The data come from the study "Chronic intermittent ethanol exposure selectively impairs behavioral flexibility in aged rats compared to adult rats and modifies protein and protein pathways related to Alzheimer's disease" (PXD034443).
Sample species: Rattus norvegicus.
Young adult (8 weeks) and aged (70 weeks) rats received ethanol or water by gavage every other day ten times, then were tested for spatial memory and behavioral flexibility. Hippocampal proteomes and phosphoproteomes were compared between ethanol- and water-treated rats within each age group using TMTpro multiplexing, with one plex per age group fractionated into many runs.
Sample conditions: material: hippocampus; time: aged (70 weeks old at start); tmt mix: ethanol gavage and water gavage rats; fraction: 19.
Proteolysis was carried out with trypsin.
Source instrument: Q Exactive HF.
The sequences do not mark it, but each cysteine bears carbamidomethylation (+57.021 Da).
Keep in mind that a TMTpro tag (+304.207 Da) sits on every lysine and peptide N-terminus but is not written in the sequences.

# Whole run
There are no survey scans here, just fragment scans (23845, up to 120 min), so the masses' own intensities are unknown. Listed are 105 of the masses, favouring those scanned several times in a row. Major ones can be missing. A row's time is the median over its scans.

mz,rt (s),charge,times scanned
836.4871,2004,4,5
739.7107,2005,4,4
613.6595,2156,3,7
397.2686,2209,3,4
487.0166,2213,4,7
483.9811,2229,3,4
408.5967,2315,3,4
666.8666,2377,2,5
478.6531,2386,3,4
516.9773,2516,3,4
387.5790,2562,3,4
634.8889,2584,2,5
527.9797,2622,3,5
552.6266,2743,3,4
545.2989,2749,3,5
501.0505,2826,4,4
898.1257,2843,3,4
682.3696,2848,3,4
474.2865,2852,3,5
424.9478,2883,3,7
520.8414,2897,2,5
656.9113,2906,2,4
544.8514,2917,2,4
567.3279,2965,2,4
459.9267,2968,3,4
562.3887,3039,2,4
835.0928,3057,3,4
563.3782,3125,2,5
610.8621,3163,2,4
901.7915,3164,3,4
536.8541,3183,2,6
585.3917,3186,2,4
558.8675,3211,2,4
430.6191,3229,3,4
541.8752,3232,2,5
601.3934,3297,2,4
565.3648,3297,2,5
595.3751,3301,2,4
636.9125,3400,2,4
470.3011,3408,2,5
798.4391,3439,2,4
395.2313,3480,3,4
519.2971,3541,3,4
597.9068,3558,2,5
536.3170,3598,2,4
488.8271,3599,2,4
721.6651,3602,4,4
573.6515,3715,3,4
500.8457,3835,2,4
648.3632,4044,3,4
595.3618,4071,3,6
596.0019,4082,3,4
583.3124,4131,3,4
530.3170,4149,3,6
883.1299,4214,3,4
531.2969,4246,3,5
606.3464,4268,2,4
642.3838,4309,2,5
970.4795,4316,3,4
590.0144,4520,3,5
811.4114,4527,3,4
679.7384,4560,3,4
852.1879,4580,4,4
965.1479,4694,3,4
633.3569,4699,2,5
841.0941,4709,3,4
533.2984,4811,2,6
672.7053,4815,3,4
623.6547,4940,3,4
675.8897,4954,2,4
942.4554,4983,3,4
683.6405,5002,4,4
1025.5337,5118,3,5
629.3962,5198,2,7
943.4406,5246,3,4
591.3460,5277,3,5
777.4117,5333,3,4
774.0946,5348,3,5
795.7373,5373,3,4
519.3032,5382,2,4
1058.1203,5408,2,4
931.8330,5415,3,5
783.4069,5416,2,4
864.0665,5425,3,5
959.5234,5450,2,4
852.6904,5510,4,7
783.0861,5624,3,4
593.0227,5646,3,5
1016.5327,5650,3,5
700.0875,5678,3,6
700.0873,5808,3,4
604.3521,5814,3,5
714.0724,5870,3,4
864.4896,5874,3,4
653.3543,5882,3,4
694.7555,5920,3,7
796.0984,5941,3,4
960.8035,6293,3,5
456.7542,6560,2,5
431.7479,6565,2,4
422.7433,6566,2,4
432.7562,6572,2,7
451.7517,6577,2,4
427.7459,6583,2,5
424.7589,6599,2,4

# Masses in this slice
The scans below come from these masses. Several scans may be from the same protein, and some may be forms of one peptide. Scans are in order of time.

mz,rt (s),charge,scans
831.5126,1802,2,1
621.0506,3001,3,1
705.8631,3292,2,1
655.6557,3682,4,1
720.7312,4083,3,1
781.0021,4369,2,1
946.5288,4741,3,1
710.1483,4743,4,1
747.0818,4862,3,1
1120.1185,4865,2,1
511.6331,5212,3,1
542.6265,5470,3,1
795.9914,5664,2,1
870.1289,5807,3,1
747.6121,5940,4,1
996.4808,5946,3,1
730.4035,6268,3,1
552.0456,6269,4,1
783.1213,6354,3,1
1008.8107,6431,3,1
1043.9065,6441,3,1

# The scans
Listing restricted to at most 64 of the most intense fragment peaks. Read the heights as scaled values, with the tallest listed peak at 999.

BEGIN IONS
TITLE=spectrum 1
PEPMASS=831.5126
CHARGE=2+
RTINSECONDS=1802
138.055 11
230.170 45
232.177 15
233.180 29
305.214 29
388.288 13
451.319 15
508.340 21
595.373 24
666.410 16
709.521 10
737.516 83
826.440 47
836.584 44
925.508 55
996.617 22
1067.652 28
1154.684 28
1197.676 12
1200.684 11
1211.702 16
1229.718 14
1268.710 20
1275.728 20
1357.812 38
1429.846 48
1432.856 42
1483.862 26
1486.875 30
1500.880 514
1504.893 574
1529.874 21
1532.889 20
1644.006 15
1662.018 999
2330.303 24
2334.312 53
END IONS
Fragment assignments:
* 451.32 = y1 +K
* 508.34 = y2 +G
* 595.37 = y3 +S
* 666.41 = y4 +A
* 826.44 = y5 +C
* 925.51 = y6 +V
* 737.52 = b1 +K
* 836.58 = b2 +V
* 996.62 = b3 +C
* 1067.65 = b4 +A
* 1154.68 = b5 +S
* 1211.70 = b6 +G
* 709.52 = a1
* 1662.02 = precursor
* 305.21 = whole tag
Assignment: KVCASGK
ID confidence: fairly confident

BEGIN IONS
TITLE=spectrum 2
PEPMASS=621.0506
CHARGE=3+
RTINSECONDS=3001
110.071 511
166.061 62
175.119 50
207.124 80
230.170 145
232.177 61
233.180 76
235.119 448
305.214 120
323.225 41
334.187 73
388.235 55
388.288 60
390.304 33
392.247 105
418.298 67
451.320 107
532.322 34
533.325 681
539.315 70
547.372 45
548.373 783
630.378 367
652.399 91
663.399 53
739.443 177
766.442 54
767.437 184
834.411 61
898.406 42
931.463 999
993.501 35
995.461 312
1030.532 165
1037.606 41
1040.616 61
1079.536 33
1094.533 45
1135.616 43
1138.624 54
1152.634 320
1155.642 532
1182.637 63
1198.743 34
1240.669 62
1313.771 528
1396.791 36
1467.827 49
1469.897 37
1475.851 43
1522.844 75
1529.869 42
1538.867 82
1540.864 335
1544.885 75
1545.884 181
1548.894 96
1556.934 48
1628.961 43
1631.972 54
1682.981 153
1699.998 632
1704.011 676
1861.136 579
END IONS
Fragment assignments:
* 451.32 = y1 +K
* 548.37 = y2 +P
* 663.40 = y3 +D
* 1469.90 = y7
* 392.25 = b1 +S
* 539.32 = b2 +F
* 652.40 = b3 +L
* 766.44 = b4 +N
* 1198.74 = b5 +K
* 1313.77 = b6 +D
* 1861.14 = precursor
* 305.21 = whole tag
Assignment: SFLNKDPK
ID confidence: confident
Further peaks fit a co-eluting peptide: IDPHVPNEM[+15.9949]LYGR [z=3] - y1 175.12, b2 533.33, b3 630.38, b4 767.44, y7 898.41, y8 995.46, y9 1094.53

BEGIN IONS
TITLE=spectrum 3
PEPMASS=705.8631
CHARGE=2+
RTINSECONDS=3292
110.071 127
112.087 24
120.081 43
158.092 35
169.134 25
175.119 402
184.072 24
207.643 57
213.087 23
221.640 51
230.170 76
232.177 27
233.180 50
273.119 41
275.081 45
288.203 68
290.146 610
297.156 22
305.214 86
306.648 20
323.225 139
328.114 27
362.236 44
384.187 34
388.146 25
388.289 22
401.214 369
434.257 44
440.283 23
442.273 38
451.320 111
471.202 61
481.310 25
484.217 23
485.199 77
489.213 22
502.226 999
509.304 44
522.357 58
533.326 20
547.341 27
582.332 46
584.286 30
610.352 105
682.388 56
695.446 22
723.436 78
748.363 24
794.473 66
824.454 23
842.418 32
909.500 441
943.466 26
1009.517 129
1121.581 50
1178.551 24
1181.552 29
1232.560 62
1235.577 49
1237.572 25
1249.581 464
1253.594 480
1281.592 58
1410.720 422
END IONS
Fragment assignments:
* 175.12 = y1 +R
* 290.15 = y2 +D
* 502.23 = y4 +PD
* 362.24 = b1 +G
* 509.30 = b2 +F
* 610.35 = b3 +T
* 723.44 = b4 +I
* 794.47 = b5 +A
* 909.50 = b6 +D
* 1121.58 = b8 +PD
* 158.09 = y1-NH3
* 273.12 = y2-NH3
* 388.15 = y3-NH3
* 484.22 = y4-H2O
* 485.20 = y4-NH3
* 481.31 = a2
* 695.45 = a4
* 1410.72 = precursor
* 213.09 = int DP
* 328.11 = int DPD
* 112.09 = immonium R-NH3
* 120.08 = immonium F
* 305.21 = whole tag
Assignment: GFTIADPDDR
ID confidence: confident

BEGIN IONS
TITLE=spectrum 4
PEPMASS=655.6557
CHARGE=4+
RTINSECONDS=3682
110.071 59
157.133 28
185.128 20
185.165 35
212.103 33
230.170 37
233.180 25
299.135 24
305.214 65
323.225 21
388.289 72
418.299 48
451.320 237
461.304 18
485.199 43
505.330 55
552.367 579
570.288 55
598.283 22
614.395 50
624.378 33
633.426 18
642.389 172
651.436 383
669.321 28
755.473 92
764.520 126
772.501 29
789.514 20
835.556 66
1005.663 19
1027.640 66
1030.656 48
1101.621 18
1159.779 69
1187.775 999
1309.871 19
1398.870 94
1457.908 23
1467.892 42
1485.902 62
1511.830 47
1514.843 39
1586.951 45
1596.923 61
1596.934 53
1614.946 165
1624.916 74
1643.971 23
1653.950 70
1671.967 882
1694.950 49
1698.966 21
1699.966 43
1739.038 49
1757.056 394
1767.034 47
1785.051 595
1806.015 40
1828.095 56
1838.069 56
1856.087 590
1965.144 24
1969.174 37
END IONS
Fragment assignments:
* 451.32 = y1 +K
* 552.37 = y2 +T
* 651.44 = y3 +V
* 764.52 = y4 +I
* 835.56 = y5 +A
* 1005.66 = y7 +GL
* 418.30 = b1 +L
* 505.33 = b2 +S
* 642.39 = b3 +H
* 755.47 = b4 +L
* 1187.78 = b5 +K
* 1398.87 = b7 +PN
* 1485.90 = b8 +S
* 1614.95 = b9 +E
* 1671.97 = b10 +G
* 1785.05 = b11 +L
* 1856.09 = b12 +A
* 1969.17 = b13 +I
* 633.43 = y3-H2O
* 624.38 = b3-H2O
* 1467.89 = b8-H2O
* 1596.93 = b9-H2O
* 1653.95 = b10-H2O
* 1767.03 = b11-H2O
* 1838.07 = b12-H2O
* 614.40 = a3
* 1159.78 = a5
* 1457.91 = a8
* 1586.95 = a9
* 1643.97 = a10
* 1757.06 = a11
* 1828.10 = a12
* 157.13 = int LA-CO
* 185.13 = int LA
* 212.10 = int PN
* 299.14 = int PNS
* 485.20 = int PNSEG
* 598.28 = int PNSEGL
* 110.07 = immonium H
* 305.21 = whole tag
Assignment: LSHLKPNSEGLAIVTK
ID confidence: confident

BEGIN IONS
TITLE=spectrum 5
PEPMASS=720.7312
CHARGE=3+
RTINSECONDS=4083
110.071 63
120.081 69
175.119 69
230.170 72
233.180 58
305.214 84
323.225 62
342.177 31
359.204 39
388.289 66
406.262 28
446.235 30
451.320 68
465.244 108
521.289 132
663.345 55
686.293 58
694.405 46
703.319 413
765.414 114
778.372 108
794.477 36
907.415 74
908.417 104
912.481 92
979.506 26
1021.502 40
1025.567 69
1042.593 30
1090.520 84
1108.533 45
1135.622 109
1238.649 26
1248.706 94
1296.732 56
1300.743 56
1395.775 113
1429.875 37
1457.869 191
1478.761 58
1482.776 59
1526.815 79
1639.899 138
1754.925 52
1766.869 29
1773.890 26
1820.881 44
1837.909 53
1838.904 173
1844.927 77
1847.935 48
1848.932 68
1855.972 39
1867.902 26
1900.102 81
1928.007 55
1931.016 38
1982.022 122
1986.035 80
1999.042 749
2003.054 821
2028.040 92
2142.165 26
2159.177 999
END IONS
Fragment assignments:
* 175.12 = y1 +R
* 359.20 = y3 +PS
* 446.24 = y4 +S
* 703.32 = y6 +PC
* 1135.62 = y7 +K
* 1248.71 = y8 +L
* 1395.78 = y9 +F
* 1526.82 = y10 +M
* 1639.90 = y11 +L
* 1754.93 = y12 +D
* 406.26 = b1 +T
* 521.29 = b2 +D
* 765.41 = b4 +LM
* 912.48 = b5 +F
* 1025.57 = b6 +L
* 1457.87 = b7 +K
* 342.18 = y3-NH3
* 686.29 = y6-NH3
* 1429.88 = a7
* 120.08 = immonium F
* 305.21 = whole tag
Assignment: TDLMFLKPCSPSR
ID confidence: confident

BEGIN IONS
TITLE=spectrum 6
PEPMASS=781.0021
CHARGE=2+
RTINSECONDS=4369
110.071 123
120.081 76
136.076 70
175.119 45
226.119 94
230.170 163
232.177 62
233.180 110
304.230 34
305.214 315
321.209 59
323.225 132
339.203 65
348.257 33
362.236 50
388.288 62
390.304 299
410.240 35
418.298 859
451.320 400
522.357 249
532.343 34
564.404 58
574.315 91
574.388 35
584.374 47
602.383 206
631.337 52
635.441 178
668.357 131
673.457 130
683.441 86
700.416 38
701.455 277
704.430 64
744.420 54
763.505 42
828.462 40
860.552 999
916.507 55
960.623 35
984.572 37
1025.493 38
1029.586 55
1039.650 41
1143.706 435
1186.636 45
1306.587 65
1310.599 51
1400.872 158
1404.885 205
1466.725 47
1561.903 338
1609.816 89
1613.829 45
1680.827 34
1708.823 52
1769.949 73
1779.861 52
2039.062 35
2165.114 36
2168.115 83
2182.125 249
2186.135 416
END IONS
Fragment assignments:
* 451.32 = y1 +K
* 522.36 = y2 +A
* 635.44 = y3 +I
* 763.51 = y4 +Q
* 860.55 = y5 +P
* 1143.71 = y8 +PSV
* 418.30 = b1 +L
* 602.38 = b3 +PS
* 701.46 = b4 +V
* 1039.65 = b7 +PQI
* 584.37 = b3-H2O
* 683.44 = b4-H2O
* 390.30 = a1
* 574.39 = a3
* 673.46 = a4
* 226.12 = int PQ
* 339.20 = int PQI
* 410.24 = int PQIA
* 305.21 = whole tag
Assignment: LPSVPQIAK
ID confidence: confident

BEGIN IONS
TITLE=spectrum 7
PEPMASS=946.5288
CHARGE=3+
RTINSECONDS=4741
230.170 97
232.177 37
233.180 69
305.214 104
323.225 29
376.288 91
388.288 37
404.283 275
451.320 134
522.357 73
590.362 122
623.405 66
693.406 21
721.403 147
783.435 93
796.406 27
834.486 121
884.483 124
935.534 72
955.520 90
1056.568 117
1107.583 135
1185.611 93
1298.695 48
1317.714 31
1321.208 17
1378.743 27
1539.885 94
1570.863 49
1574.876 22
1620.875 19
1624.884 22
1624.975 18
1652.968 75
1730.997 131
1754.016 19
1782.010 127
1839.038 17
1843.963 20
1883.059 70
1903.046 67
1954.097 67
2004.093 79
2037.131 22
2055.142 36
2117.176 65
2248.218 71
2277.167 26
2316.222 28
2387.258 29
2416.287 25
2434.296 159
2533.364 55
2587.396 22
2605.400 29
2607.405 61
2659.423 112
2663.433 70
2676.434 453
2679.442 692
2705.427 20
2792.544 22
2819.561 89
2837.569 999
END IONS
Fragment assignments:
* 451.32 = y1 +K
* 522.36 = y2 +A
* 623.41 = y3 +T
* 783.44 = y4 +C
* 884.48 = y5 +T
* 955.52 = y6 +A
* 1056.57 = y7 +T
* 1185.61 = y8 +E
* 1298.70 = y9 +L
* 1731.00 = y10 +K
* 1903.05 = y12 +GD
* 2004.09 = y13 +T
* 2117.18 = y14 +L
* 2248.22 = y15 +M
* 2434.30 = y16 +W
* 404.28 = b1 +V
* 590.36 = b2 +W
* 721.40 = b3 +M
* 834.49 = b4 +L
* 935.53 = b5 +T
* 1107.58 = b7 +GD
* 1539.89 = b8 +K
* 1652.97 = b9 +L
* 1782.01 = b10 +E
* 1883.06 = b11 +T
* 1954.10 = b12 +A
* 2055.14 = b13 +T
* 2316.22 = b15 +CT
* 2387.26 = b16 +A
* 2416.29 = y16-H2O
* 2037.13 = b13-H2O
* 376.29 = a1
* 693.41 = a3
* 1624.98 = a9
* 1754.02 = a10
* 2837.57 = precursor
* 305.21 = whole tag
Assignment: VWMLTGDKLETATCTAK
ID confidence: confident

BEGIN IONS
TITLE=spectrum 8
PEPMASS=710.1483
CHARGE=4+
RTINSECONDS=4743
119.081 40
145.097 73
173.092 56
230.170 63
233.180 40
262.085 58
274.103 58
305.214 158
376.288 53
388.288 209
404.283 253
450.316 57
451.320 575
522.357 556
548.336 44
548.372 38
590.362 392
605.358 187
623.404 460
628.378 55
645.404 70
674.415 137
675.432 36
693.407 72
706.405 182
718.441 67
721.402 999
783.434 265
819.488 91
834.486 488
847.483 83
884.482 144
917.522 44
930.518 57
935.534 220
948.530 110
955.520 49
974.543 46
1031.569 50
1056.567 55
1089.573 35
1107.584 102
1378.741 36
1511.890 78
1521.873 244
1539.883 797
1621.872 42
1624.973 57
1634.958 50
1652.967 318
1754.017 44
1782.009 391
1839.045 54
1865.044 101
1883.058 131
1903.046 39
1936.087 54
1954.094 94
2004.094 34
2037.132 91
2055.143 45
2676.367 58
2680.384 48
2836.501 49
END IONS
Same neutral mass as scan 7, at another charge and at about the same time. Shared peaks include that scan's y2, y3, y4, y5, y6, y7, y12 and y13.
Fragment assignments:
* 451.32 = y1 +K
* 522.36 = y2 +A
* 623.40 = y3 +T
* 783.43 = y4 +C
* 884.48 = y5 +T
* 955.52 = y6 +A
* 1056.57 = y7 +T
* 1903.05 = y12
* 2004.09 = y13 +T
* 404.28 = b1 +V
* 590.36 = b2 +W
* 721.40 = b3 +M
* 834.49 = b4 +L
* 935.53 = b5 +T
* 1107.58 = b7 +GD
* 1539.88 = b8 +K
* 1652.97 = b9 +L
* 1782.01 = b10 +E
* 1883.06 = b11 +T
* 1954.09 = b12 +A
* 2055.14 = b13 +T
* 917.52 = b5-H2O
* 974.54 = b6-H2O
* 1089.57 = b7-H2O
* 1521.87 = b8-H2O
* 1634.96 = b9-H2O
* 1865.04 = b11-H2O
* 1936.09 = b12-H2O
* 2037.13 = b13-H2O
* 376.29 = a1
* 693.41 = a3
* 1511.89 = a8
* 1624.97 = a9
* 1754.02 = a10
* 145.10 = int TA-CO
* 173.09 = int TA
* 262.09 = int TC
* 274.10 = int TGD
* 548.34 = int DK
* 605.36 = int GDK
* 675.43 = int KLE
* 706.41 = int TGDK
* 718.44 = int GDKL
* 305.21 = whole tag
Assignment: VWMLTGDKLETATCTAK
ID confidence: confident

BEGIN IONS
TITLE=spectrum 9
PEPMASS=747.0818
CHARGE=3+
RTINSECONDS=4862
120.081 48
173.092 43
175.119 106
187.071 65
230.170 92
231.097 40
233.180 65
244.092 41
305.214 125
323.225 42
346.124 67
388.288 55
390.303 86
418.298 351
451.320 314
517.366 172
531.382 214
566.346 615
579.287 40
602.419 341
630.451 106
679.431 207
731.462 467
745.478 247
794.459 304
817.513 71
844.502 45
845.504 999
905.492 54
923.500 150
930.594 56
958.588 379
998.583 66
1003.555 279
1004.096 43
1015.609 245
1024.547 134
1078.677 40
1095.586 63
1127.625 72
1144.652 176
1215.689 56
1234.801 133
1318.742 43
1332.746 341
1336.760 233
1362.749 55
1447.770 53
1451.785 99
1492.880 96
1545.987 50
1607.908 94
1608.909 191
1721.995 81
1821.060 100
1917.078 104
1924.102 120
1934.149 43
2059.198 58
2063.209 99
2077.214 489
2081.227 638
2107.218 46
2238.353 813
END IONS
Fragment assignments:
* 451.32 = y1 +K
* 566.35 = y2 +D
* 679.43 = y3 +I
* 794.46 = y4 +D
* 923.50 = y5 +E
* 1024.55 = y6 +T
* 1095.59 = y7 +A
* 418.30 = b1 +I
* 531.38 = b2 +L
* 602.42 = b3 +A
* 731.46 = b4 +E
* 845.50 = b5 +N
* 958.59 = b6 +L
* 1015.61 = b7 +G
* 1144.65 = b8 +E
* 1215.69 = b9 +A
* 905.49 = y5-H2O
* 998.58 = b7-NH3
* 1127.63 = b8-NH3
* 390.30 = a1
* 817.51 = a5
* 930.59 = a6
* 173.09 = int AT
* 187.07 = int GE
* 231.10 = int TE
* 244.09 = int EN
* 346.12 = int TED
* 305.21 = whole tag
Assignment: ILAENLGEATEDIDK
ID confidence: confident

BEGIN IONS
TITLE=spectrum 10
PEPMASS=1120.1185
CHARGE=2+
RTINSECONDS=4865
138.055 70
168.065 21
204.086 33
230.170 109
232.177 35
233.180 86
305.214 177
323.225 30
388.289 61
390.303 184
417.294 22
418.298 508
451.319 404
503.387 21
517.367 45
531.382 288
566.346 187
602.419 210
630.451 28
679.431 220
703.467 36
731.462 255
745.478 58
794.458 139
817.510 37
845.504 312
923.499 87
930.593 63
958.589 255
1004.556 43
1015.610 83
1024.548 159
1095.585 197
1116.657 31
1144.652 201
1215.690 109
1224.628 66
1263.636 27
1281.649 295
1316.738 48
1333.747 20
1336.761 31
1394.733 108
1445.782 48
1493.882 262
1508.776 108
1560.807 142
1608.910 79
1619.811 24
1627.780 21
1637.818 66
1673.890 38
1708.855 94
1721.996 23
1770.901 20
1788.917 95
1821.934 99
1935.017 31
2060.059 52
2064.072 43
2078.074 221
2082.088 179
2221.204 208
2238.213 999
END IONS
The same neutral mass as scan 9, at another charge and at about the same time. The peaks in common include scan 9's b9, y1, y2, y3, y4, y5, y6 and y7.
Fragment assignments:
* 451.32 = y1 +K
* 566.35 = y2 +D
* 679.43 = y3 +I
* 794.46 = y4 +D
* 923.50 = y5 +E
* 1024.55 = y6 +T
* 1095.59 = y7 +A
* 1224.63 = y8 +E
* 1281.65 = y9 +G
* 1394.73 = y10 +L
* 1508.78 = y11 +N
* 1637.82 = y12 +E
* 1708.86 = y13 +A
* 1821.93 = y14 +L
* 418.30 = b1 +I
* 531.38 = b2 +L
* 602.42 = b3 +A
* 731.46 = b4 +E
* 845.50 = b5 +N
* 958.59 = b6 +L
* 1015.61 = b7 +G
* 1144.65 = b8 +E
* 1215.69 = b9 +A
* 1316.74 = b10 +T
* 1445.78 = b11 +E
* 1560.81 = b12 +D
* 1673.89 = b13 +I
* 1788.92 = b14 +D
* 1263.64 = y9-H2O
* 1619.81 = y12-H2O
* 1770.90 = b14-H2O
* 390.30 = a1
* 503.39 = a2
* 703.47 = a4
* 817.51 = a5
* 930.59 = a6
* 1116.66 = a8
* 305.21 = whole tag
Assignment: ILAENLGEATEDIDK
ID confidence: confident

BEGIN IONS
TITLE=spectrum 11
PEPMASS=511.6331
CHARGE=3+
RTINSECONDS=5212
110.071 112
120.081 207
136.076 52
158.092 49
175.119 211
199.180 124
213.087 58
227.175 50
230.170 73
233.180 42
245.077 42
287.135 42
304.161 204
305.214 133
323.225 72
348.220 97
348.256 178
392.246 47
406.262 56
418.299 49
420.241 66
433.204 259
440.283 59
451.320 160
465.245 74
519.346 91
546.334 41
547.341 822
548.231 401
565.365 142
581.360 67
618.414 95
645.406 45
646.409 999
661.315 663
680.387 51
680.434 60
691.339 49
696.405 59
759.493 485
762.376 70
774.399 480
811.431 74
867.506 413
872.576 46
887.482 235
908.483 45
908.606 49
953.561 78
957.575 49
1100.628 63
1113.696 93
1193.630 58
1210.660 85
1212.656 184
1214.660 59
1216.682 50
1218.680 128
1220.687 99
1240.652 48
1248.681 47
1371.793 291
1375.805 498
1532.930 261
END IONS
Fragment assignments:
* 175.12 = y1 +R
* 304.16 = y2 +E
* 433.20 = y3 +E
* 548.23 = y4 +D
* 661.32 = y5 +L
* 774.40 = y6 +L
* 887.48 = y7 +L
* 547.34 = b2 +EL
* 646.41 = b3 +V
* 759.49 = b4 +L
* 872.58 = b5 +L
* 158.09 = y1-NH3
* 287.14 = y2-NH3
* 406.26 = a1
* 519.35 = a2
* 618.41 = a3
* 199.18 = int LL-CO
* 227.18 = int LL
* 245.08 = int DE
* 305.21 = whole tag
Assignment: ELVLLLDEER
ID confidence: confident

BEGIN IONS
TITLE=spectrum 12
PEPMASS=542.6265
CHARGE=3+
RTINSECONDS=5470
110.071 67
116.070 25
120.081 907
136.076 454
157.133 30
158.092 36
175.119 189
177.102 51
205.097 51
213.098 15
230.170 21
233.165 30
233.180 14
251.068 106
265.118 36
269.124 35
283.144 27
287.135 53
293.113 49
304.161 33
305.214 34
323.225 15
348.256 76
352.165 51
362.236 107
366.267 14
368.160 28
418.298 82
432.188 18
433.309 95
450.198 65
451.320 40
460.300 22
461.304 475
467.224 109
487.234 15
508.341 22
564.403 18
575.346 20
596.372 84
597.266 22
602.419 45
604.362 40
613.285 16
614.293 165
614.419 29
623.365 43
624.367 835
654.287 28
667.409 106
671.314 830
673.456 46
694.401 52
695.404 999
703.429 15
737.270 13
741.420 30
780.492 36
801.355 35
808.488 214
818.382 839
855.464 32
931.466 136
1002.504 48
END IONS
Fragment assignments:
* 175.12 = y1 +R
* 304.16 = y2 +E
* 467.22 = y3 +Y
* 614.29 = y4 +F
* 671.31 = y5 +G
* 818.38 = y6 +F
* 931.47 = y7 +I
* 1002.50 = y8 +A
* 362.24 = b1 +G
* 461.30 = b2 +V
* 624.37 = b3 +Y
* 695.40 = b4 +A
* 808.49 = b5 +I
* 158.09 = y1-NH3
* 287.14 = y2-NH3
* 450.20 = y3-NH3
* 597.27 = y4-NH3
* 654.29 = y5-NH3
* 801.36 = y6-NH3
* 433.31 = a2
* 596.37 = a3
* 667.41 = a4
* 780.49 = a5
* 177.10 = int FG-CO
* 205.10 = int FG
* 265.12 = int YE-CO
* 293.11 = int YE
* 352.17 = int FGF
* 368.16 = int GFY
* 120.08 = immonium F
* 136.08 = immonium Y
* 305.21 = whole tag
Assignment: GVYAIFGFYER
ID confidence: confident

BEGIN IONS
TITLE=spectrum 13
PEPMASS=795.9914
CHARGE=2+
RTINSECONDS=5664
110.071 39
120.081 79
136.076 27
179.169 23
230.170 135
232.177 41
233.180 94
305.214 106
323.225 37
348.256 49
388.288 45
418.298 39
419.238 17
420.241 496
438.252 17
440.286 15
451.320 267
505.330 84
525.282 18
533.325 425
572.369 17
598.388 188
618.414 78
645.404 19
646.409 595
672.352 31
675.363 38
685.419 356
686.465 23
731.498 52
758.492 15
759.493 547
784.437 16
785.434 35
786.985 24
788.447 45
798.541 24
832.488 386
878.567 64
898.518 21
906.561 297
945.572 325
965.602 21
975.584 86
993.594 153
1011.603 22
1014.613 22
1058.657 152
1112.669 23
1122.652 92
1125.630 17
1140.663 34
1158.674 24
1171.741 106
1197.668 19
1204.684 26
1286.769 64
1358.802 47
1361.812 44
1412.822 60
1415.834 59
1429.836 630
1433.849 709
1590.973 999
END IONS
Fragment assignments:
* 451.32 = y1 +K
* 598.39 = y2 +F
* 685.42 = y3 +S
* 832.49 = y4 +F
* 945.57 = y5 +L
* 1058.66 = y6 +I
* 1171.74 = y7 +I
* 420.24 = b1 +D
* 533.33 = b2 +I
* 646.41 = b3 +I
* 759.49 = b4 +L
* 906.56 = b5 +F
* 993.59 = b6 +S
* 1140.66 = b7 +F
* 975.58 = b6-H2O
* 1122.65 = b7-H2O
* 505.33 = a2
* 618.41 = a3
* 731.50 = a4
* 878.57 = a5
* 965.60 = a6
* 1112.67 = a7
* 786.99 = precursor-H2O++
* 1590.97 = precursor
* 120.08 = immonium F
* 305.21 = whole tag
Assignment: DIILFSFK
ID confidence: confident

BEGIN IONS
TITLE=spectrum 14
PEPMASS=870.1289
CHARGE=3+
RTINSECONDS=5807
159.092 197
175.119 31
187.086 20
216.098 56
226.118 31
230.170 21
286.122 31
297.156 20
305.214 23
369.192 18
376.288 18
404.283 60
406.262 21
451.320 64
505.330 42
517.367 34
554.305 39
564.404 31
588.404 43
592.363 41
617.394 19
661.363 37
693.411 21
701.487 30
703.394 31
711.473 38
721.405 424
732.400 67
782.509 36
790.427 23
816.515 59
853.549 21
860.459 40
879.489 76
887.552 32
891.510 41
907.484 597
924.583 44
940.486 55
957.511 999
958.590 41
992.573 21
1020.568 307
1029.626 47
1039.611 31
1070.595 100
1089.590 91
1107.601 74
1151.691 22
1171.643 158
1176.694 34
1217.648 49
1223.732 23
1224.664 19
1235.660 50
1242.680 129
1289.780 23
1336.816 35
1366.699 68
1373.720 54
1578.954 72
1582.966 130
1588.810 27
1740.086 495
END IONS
Fragment assignments:
* 175.12 = y1 +R
* 661.36 = y6
* 732.40 = y7 +A
* 860.46 = y8 +Q
* 957.51 = y9 +P
* 1070.60 = y10 +L
* 1171.64 = y11 +T
* 1242.68 = y12 +A
* 1373.72 = y13 +M
* 1588.81 = y15 +SQ
* 406.26 = b1 +T
* 505.33 = b2 +V
* 592.36 = b3 +S
* 721.41 = b4 +E
* 907.48 = b5 +W
* 1020.57 = b6 +I
* 1107.60 = b7 +S
* 1235.66 = b8 +Q
* 1366.70 = b9 +M
* 940.49 = y9-NH3
* 1224.66 = y12-H2O
* 703.39 = b4-H2O
* 1089.59 = b7-H2O
* 1217.65 = b8-H2O
* 693.41 = a4
* 879.49 = a5
* 992.57 = a6
* 216.10 = int SQ
* 226.12 = int PQ
* 297.16 = int PQA
* 159.09 = immonium W
* 305.21 = whole tag
Assignment: TVSEWISQMATLPQASNLATR
ID confidence: confident
Further peaks fit a co-eluting peptide: AVLDAAIFLAK [z=2] - y1 451.32, b3 588.40, y4 782.51, b7 958.59, b10 1289.78

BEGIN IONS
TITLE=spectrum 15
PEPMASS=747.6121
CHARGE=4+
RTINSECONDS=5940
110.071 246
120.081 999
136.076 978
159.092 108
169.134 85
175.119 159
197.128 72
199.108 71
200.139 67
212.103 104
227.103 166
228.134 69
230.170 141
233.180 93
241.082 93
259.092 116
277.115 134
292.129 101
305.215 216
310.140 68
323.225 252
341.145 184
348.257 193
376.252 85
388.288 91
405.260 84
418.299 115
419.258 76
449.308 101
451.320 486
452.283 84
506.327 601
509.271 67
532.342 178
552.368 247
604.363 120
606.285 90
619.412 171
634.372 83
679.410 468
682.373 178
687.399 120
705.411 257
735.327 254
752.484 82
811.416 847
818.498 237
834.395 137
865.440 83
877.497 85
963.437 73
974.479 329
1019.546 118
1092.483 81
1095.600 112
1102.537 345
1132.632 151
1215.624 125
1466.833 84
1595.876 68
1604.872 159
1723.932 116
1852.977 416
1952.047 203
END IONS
Fragment assignments:
* 175.12 = y1 +R
* 606.29 = y5
* 735.33 = y6 +E
* 834.40 = y7 +V
* 963.44 = y8 +E
* 1092.48 = y9 +E
* 376.25 = b1 +A
* 604.36 = b3 +LD
* 705.41 = b4 +T
* 818.50 = b5 +L
* 1095.60 = b7 +YN
* 687.40 = b4-H2O
* 348.26 = a1
* 136.08 = immonium Y
* 305.22 = whole tag
Assignment: ALDTLYNIISNDEEEEVEENSTR
ID confidence: confident

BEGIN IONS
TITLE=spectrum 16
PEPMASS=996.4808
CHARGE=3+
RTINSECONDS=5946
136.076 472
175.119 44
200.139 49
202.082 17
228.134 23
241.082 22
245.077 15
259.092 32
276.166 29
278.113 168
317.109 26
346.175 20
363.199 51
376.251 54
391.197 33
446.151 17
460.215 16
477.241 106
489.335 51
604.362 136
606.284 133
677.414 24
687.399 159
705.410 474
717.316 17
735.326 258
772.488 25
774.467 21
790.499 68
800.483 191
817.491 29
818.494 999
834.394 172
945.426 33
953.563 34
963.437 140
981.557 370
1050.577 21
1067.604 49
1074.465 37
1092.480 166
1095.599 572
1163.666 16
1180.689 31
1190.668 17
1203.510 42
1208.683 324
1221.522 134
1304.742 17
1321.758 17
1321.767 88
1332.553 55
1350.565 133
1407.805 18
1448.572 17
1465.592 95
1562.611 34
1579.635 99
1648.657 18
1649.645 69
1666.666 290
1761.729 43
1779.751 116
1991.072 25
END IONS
The same neutral mass as scan 15, at another charge and at about the same time. Recurring here: scan 15's b5, b7, y1, y5, y6, y7, y8 and y9.
Fragment assignments:
* 175.12 = y1 +R
* 276.17 = y2 +T
* 363.20 = y3 +S
* 477.24 = y4 +N
* 606.28 = y5 +E
* 735.33 = y6 +E
* 834.39 = y7 +V
* 963.44 = y8 +E
* 1092.48 = y9 +E
* 1221.52 = y10 +E
* 1350.57 = y11 +E
* 1465.59 = y12 +D
* 1579.64 = y13 +N
* 1666.67 = y14 +S
* 1779.75 = y15 +I
* 376.25 = b1 +A
* 489.34 = b2 +L
* 604.36 = b3 +D
* 705.41 = b4 +T
* 818.49 = b5 +L
* 981.56 = b6 +Y
* 1095.60 = b7 +N
* 1208.68 = b8 +I
* 1321.77 = b9 +I
* 346.18 = y3-NH3
* 460.22 = y4-NH3
* 717.32 = y6-H2O
* 945.43 = y8-H2O
* 1074.47 = y9-H2O
* 1203.51 = y10-H2O
* 1332.55 = y11-H2O
* 1448.57 = y12-NH3
* 1562.61 = y13-NH3
* 1648.66 = y14-H2O
* 1649.65 = y14-NH3
* 1761.73 = y15-H2O
* 687.40 = b4-H2O
* 800.48 = b5-H2O
* 1190.67 = b8-H2O
* 1304.74 = b9-NH3
* 677.41 = a4
* 790.50 = a5
* 953.56 = a6
* 1067.60 = a7
* 1180.69 = a8
* 200.14 = int NI-CO
* 202.08 = int SN
* 228.13 = int NI
* 241.08 = int EE-H2O
* 245.08 = int DE
* 259.09 = int EE
* 278.11 = int YN
* 317.11 = int SND
* 391.20 = int LYN
* 446.15 = int SNDE
* 136.08 = immonium Y
Assignment: ALDTLYNIISNDEEEEVEENSTR
ID confidence: confident

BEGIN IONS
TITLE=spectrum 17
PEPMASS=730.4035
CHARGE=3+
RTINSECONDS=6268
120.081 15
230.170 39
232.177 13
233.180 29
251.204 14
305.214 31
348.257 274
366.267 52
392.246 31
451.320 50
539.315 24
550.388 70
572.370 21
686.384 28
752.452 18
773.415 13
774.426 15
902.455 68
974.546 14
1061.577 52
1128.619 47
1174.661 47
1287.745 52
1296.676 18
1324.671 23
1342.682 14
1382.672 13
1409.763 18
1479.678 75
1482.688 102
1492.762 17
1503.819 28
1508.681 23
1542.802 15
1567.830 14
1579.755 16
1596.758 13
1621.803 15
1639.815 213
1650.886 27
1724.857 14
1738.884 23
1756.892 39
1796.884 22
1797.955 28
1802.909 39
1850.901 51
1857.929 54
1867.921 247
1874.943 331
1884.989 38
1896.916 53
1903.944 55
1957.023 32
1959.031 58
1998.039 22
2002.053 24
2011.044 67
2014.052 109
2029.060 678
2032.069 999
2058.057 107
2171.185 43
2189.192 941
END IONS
Fragment assignments:
* 451.32 = y1 +K
* 550.39 = y2 +V
* 774.43 = y4 +SD[+21.9819]
* 974.55 = y6 +SI
* 1061.58 = y7 +S
* 1174.66 = y8 +I
* 1287.75 = y9 +I
* 1503.82 = y11 +SE
* 1650.89 = y12 +F
* 1797.96 = y13 +F
* 392.25 = b1 +S
* 539.32 = b2 +F
* 686.38 = b3 +F
* 773.42 = b4 +S
* 902.46 = b5 +E
* 1128.62 = b7 +II
* 1639.82 = b12
* 1738.88 = b13 +V
* 1621.80 = b12-H2O
* 2189.19 = precursor
* 120.08 = immonium F
* 305.21 = whole tag
Assignment: SFFSEIISSISDVK and a sodium ion in place of a proton (+21.982 Da), position not fixed by the fragments
ID confidence: tentative

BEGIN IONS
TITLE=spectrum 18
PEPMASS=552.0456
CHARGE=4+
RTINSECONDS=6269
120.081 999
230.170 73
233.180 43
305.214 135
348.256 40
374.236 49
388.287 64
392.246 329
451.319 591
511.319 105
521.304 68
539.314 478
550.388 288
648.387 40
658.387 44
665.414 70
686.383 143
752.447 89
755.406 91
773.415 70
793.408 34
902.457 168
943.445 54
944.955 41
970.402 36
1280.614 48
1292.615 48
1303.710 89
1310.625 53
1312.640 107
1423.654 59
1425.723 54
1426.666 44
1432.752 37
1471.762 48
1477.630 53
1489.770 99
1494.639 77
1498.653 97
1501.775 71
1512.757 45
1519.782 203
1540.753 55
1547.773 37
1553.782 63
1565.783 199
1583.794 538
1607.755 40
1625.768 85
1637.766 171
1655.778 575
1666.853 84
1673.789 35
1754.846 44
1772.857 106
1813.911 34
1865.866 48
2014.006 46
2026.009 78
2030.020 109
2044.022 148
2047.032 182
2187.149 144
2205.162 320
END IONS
Fragment assignments: -
Assignment: unknown

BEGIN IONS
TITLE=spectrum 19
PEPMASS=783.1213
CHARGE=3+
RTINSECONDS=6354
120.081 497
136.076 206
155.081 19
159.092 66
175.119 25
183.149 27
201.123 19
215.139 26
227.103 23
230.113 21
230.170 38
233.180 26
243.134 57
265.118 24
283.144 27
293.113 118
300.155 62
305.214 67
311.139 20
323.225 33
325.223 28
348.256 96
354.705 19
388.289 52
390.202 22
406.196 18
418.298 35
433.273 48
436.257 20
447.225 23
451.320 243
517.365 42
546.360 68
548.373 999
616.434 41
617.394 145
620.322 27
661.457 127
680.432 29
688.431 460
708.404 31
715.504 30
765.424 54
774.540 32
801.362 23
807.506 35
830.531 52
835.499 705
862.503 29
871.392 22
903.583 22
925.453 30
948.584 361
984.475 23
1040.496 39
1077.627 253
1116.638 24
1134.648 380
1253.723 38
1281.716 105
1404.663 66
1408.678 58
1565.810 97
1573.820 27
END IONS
Fragment assignments:
* 451.32 = y1 +K
* 548.37 = y2 +P
* 661.46 = y3 +I
* 774.54 = y4 +I
* 903.58 = y5 +E
* 433.27 = b1 +Q
* 546.36 = b2 +L
* 617.39 = b3 +A
* 688.43 = b4 +A
* 835.50 = b5 +F
* 948.58 = b6 +L
* 1077.63 = b7 +E
* 1134.65 = b8 +G
* 1281.72 = b9 +F
* 1573.82 = b11 +YE
* 1116.64 = b8-H2O
* 807.51 = a5
* 1253.72 = a9
* 215.14 = int LE-CO
* 243.13 = int LE
* 265.12 = int YE-CO
* 283.14 = int FY-CO
* 293.11 = int YE
* 300.16 = int LEG
* 311.14 = int FY
* 390.20 = int FLE
* 406.20 = int YEI
* 447.23 = int FLEG
* 120.08 = immonium F
* 136.08 = immonium Y
* 305.21 = whole tag
Assignment: QLAAFLEGFYEIIPK
ID confidence: confident

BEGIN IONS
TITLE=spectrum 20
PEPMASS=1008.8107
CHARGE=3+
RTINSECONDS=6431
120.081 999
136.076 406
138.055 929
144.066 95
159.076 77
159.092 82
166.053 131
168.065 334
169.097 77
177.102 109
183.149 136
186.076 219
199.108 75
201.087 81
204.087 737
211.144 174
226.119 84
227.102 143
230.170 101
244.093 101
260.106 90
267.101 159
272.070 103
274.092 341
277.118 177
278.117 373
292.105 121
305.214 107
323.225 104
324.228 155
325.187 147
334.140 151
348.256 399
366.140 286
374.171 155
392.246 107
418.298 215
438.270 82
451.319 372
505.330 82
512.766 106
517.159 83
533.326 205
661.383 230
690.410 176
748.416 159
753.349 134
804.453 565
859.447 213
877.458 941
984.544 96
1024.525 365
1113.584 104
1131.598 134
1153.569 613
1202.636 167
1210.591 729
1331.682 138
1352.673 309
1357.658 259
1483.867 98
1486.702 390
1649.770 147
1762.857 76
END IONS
Fragment assignments:
* 278.12 = y2 +CV
* 418.30 = b1 +I
* 533.33 = b2 +D
* 661.38 = b3 +Q
* 748.42 = b4 +S
* 877.46 = b5 +E
* 1024.53 = b6 +F
* 1153.57 = b7 +E
* 1210.59 = b8 +G
* 1357.66 = b9 +F
* 1486.70 = b10 +E
* 1649.77 = b11 +Y
* 1762.86 = b12 +I
* 260.11 = y2-H2O
* 859.45 = b5-H2O
* 505.33 = a2
* 159.08 = int SA
* 183.15 = int PL-CO
* 201.09 = int AE
* 211.14 = int PL
* 244.09 = int DQ
* 277.12 = int EF
* 324.23 = int PLL
* 325.19 = int INP
* 334.14 = int FEG
* 438.27 = int INPL
* 120.08 = immonium F
* 136.08 = immonium Y
* 305.21 = whole tag
Assignment: IDQSEFEGFEYINPLLMSAEECV
ID confidence: confident

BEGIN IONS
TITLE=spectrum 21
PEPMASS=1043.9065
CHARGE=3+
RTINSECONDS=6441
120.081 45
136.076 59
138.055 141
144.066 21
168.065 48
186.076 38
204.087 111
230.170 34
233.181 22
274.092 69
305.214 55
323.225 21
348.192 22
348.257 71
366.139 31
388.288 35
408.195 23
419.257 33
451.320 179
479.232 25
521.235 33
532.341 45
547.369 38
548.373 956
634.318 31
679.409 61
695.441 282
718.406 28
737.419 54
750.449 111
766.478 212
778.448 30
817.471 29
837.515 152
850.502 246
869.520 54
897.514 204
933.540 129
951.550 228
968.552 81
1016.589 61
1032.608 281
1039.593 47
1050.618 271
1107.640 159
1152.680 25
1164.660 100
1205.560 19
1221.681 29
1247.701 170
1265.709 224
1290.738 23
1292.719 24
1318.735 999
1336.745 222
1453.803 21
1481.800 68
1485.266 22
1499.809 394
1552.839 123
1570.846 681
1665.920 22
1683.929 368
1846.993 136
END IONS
Fragment assignments:
* 451.32 = y1 +K
* 548.37 = y2 +P
* 695.44 = y3 +F
* 766.48 = y4 +A
* 837.52 = y5 +A
* 419.26 = y5++
* 968.55 = y6 +M
* 1039.59 = y7 +A
* 1152.68 = y8 +L
* 737.42 = b4
* 850.50 = b5 +L
* 951.55 = b6 +T
* 1050.62 = b7 +V
* 1107.64 = b8 +G
* 1164.66 = b9 +G
* 1265.71 = b10 +T
* 1336.75 = b11 +A
* 1499.81 = b12 +Y
* 1570.85 = b13 +A
* 1683.93 = b14 +I
* 1846.99 = b15 +Y
* 933.54 = b6-H2O
* 1032.61 = b7-H2O
* 1247.70 = b10-H2O
* 1318.74 = b11-H2O
* 1481.80 = b12-H2O
* 1552.84 = b13-H2O
* 1665.92 = b14-H2O
* 348.26 = a1
* 348.19 = int YAI
* 408.20 = int IYM
* 479.23 = int AIYM
* 120.08 = immonium F
* 136.08 = immonium Y
* 305.21 = whole tag
Assignment: ATM[+15.9949]LLTVGGTAYAIYMLAMAAFPK
ID confidence: confident

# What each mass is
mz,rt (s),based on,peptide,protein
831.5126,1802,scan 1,KVCASGK,Ppp2r2a
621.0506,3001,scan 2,SFLNKDPK,Prkci
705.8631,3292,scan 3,GFTIADPDDR,Ro60
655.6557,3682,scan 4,LSHLKPNSEGLAIVTK,Ro60
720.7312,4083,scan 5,TDLMFLKPCSPSR,Pcdh10
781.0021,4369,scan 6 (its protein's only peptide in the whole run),LPSVPQIAK,Rap1gap2 (rests on one peptide)
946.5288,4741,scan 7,VWMLTGDKLETATCTAK,Atp9a
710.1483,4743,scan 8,VWMLTGDKLETATCTAK,Atp9a
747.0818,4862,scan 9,ILAENLGEATEDIDK,Vps13c
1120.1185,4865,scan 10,ILAENLGEATEDIDK,Vps13c
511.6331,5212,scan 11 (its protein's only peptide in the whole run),ELVLLLDEER,Ccdc85c (rests on one peptide)
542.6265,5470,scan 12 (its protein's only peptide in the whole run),GVYAIFGFYER,Gria1 (rests on one peptide)
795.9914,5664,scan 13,DIILFSFK,Vps13c
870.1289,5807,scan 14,TVSEWISQMATLPQASNLATR,Huwe1
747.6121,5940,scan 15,ALDTLYNIISNDEEEEVEENSTR,Uso1
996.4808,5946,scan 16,ALDTLYNIISNDEEEEVEENSTR,Uso1
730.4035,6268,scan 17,"SFFSEIISSISDVK, carrying a sodium ion in place of a proton (+21.982 Da) at an undetermined site (only a guess)","Ppp2r2a (or a close relative), if the peptide is right"
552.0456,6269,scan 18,not assigned,-
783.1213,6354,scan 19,QLAAFLEGFYEIIPK,Huwe1
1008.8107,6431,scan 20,IDQSEFEGFEYINPLLMSAEECV,Prkci
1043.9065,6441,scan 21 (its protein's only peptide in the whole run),ATM[+15.9949]LLTVGGTAYAIYMLAMAAFPK,Cox7a2 (rests on one peptide)

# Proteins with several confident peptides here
- Scans 2 and 20: 2 peptides of Protein kinase C iota type (Prkci, F1M7Y5). These scans cover residues 495-502 and 574-596 of its 596 residues.
- Scans 3 and 4: 2 peptides of Ro60, Y RNA binding protein (Ro60, A0ABK0LK12). These scans cover residues 206-221 and 526-535 of its 559 residues.
- Scans 9, 10 and 13: 2 peptides of Vacuolar protein sorting 13 homolog C (Vps13c, A0A8I5ZMR7). These scans cover residues 1341-1355 and 2771-2778 of its 3718 residues.
- Scans 14 and 19: 2 peptides of E3 ubiquitin-protein ligase HUWE1 (Huwe1, P51593). These scans cover residues 1585-1605 and 4302-4316 of its 4454 residues.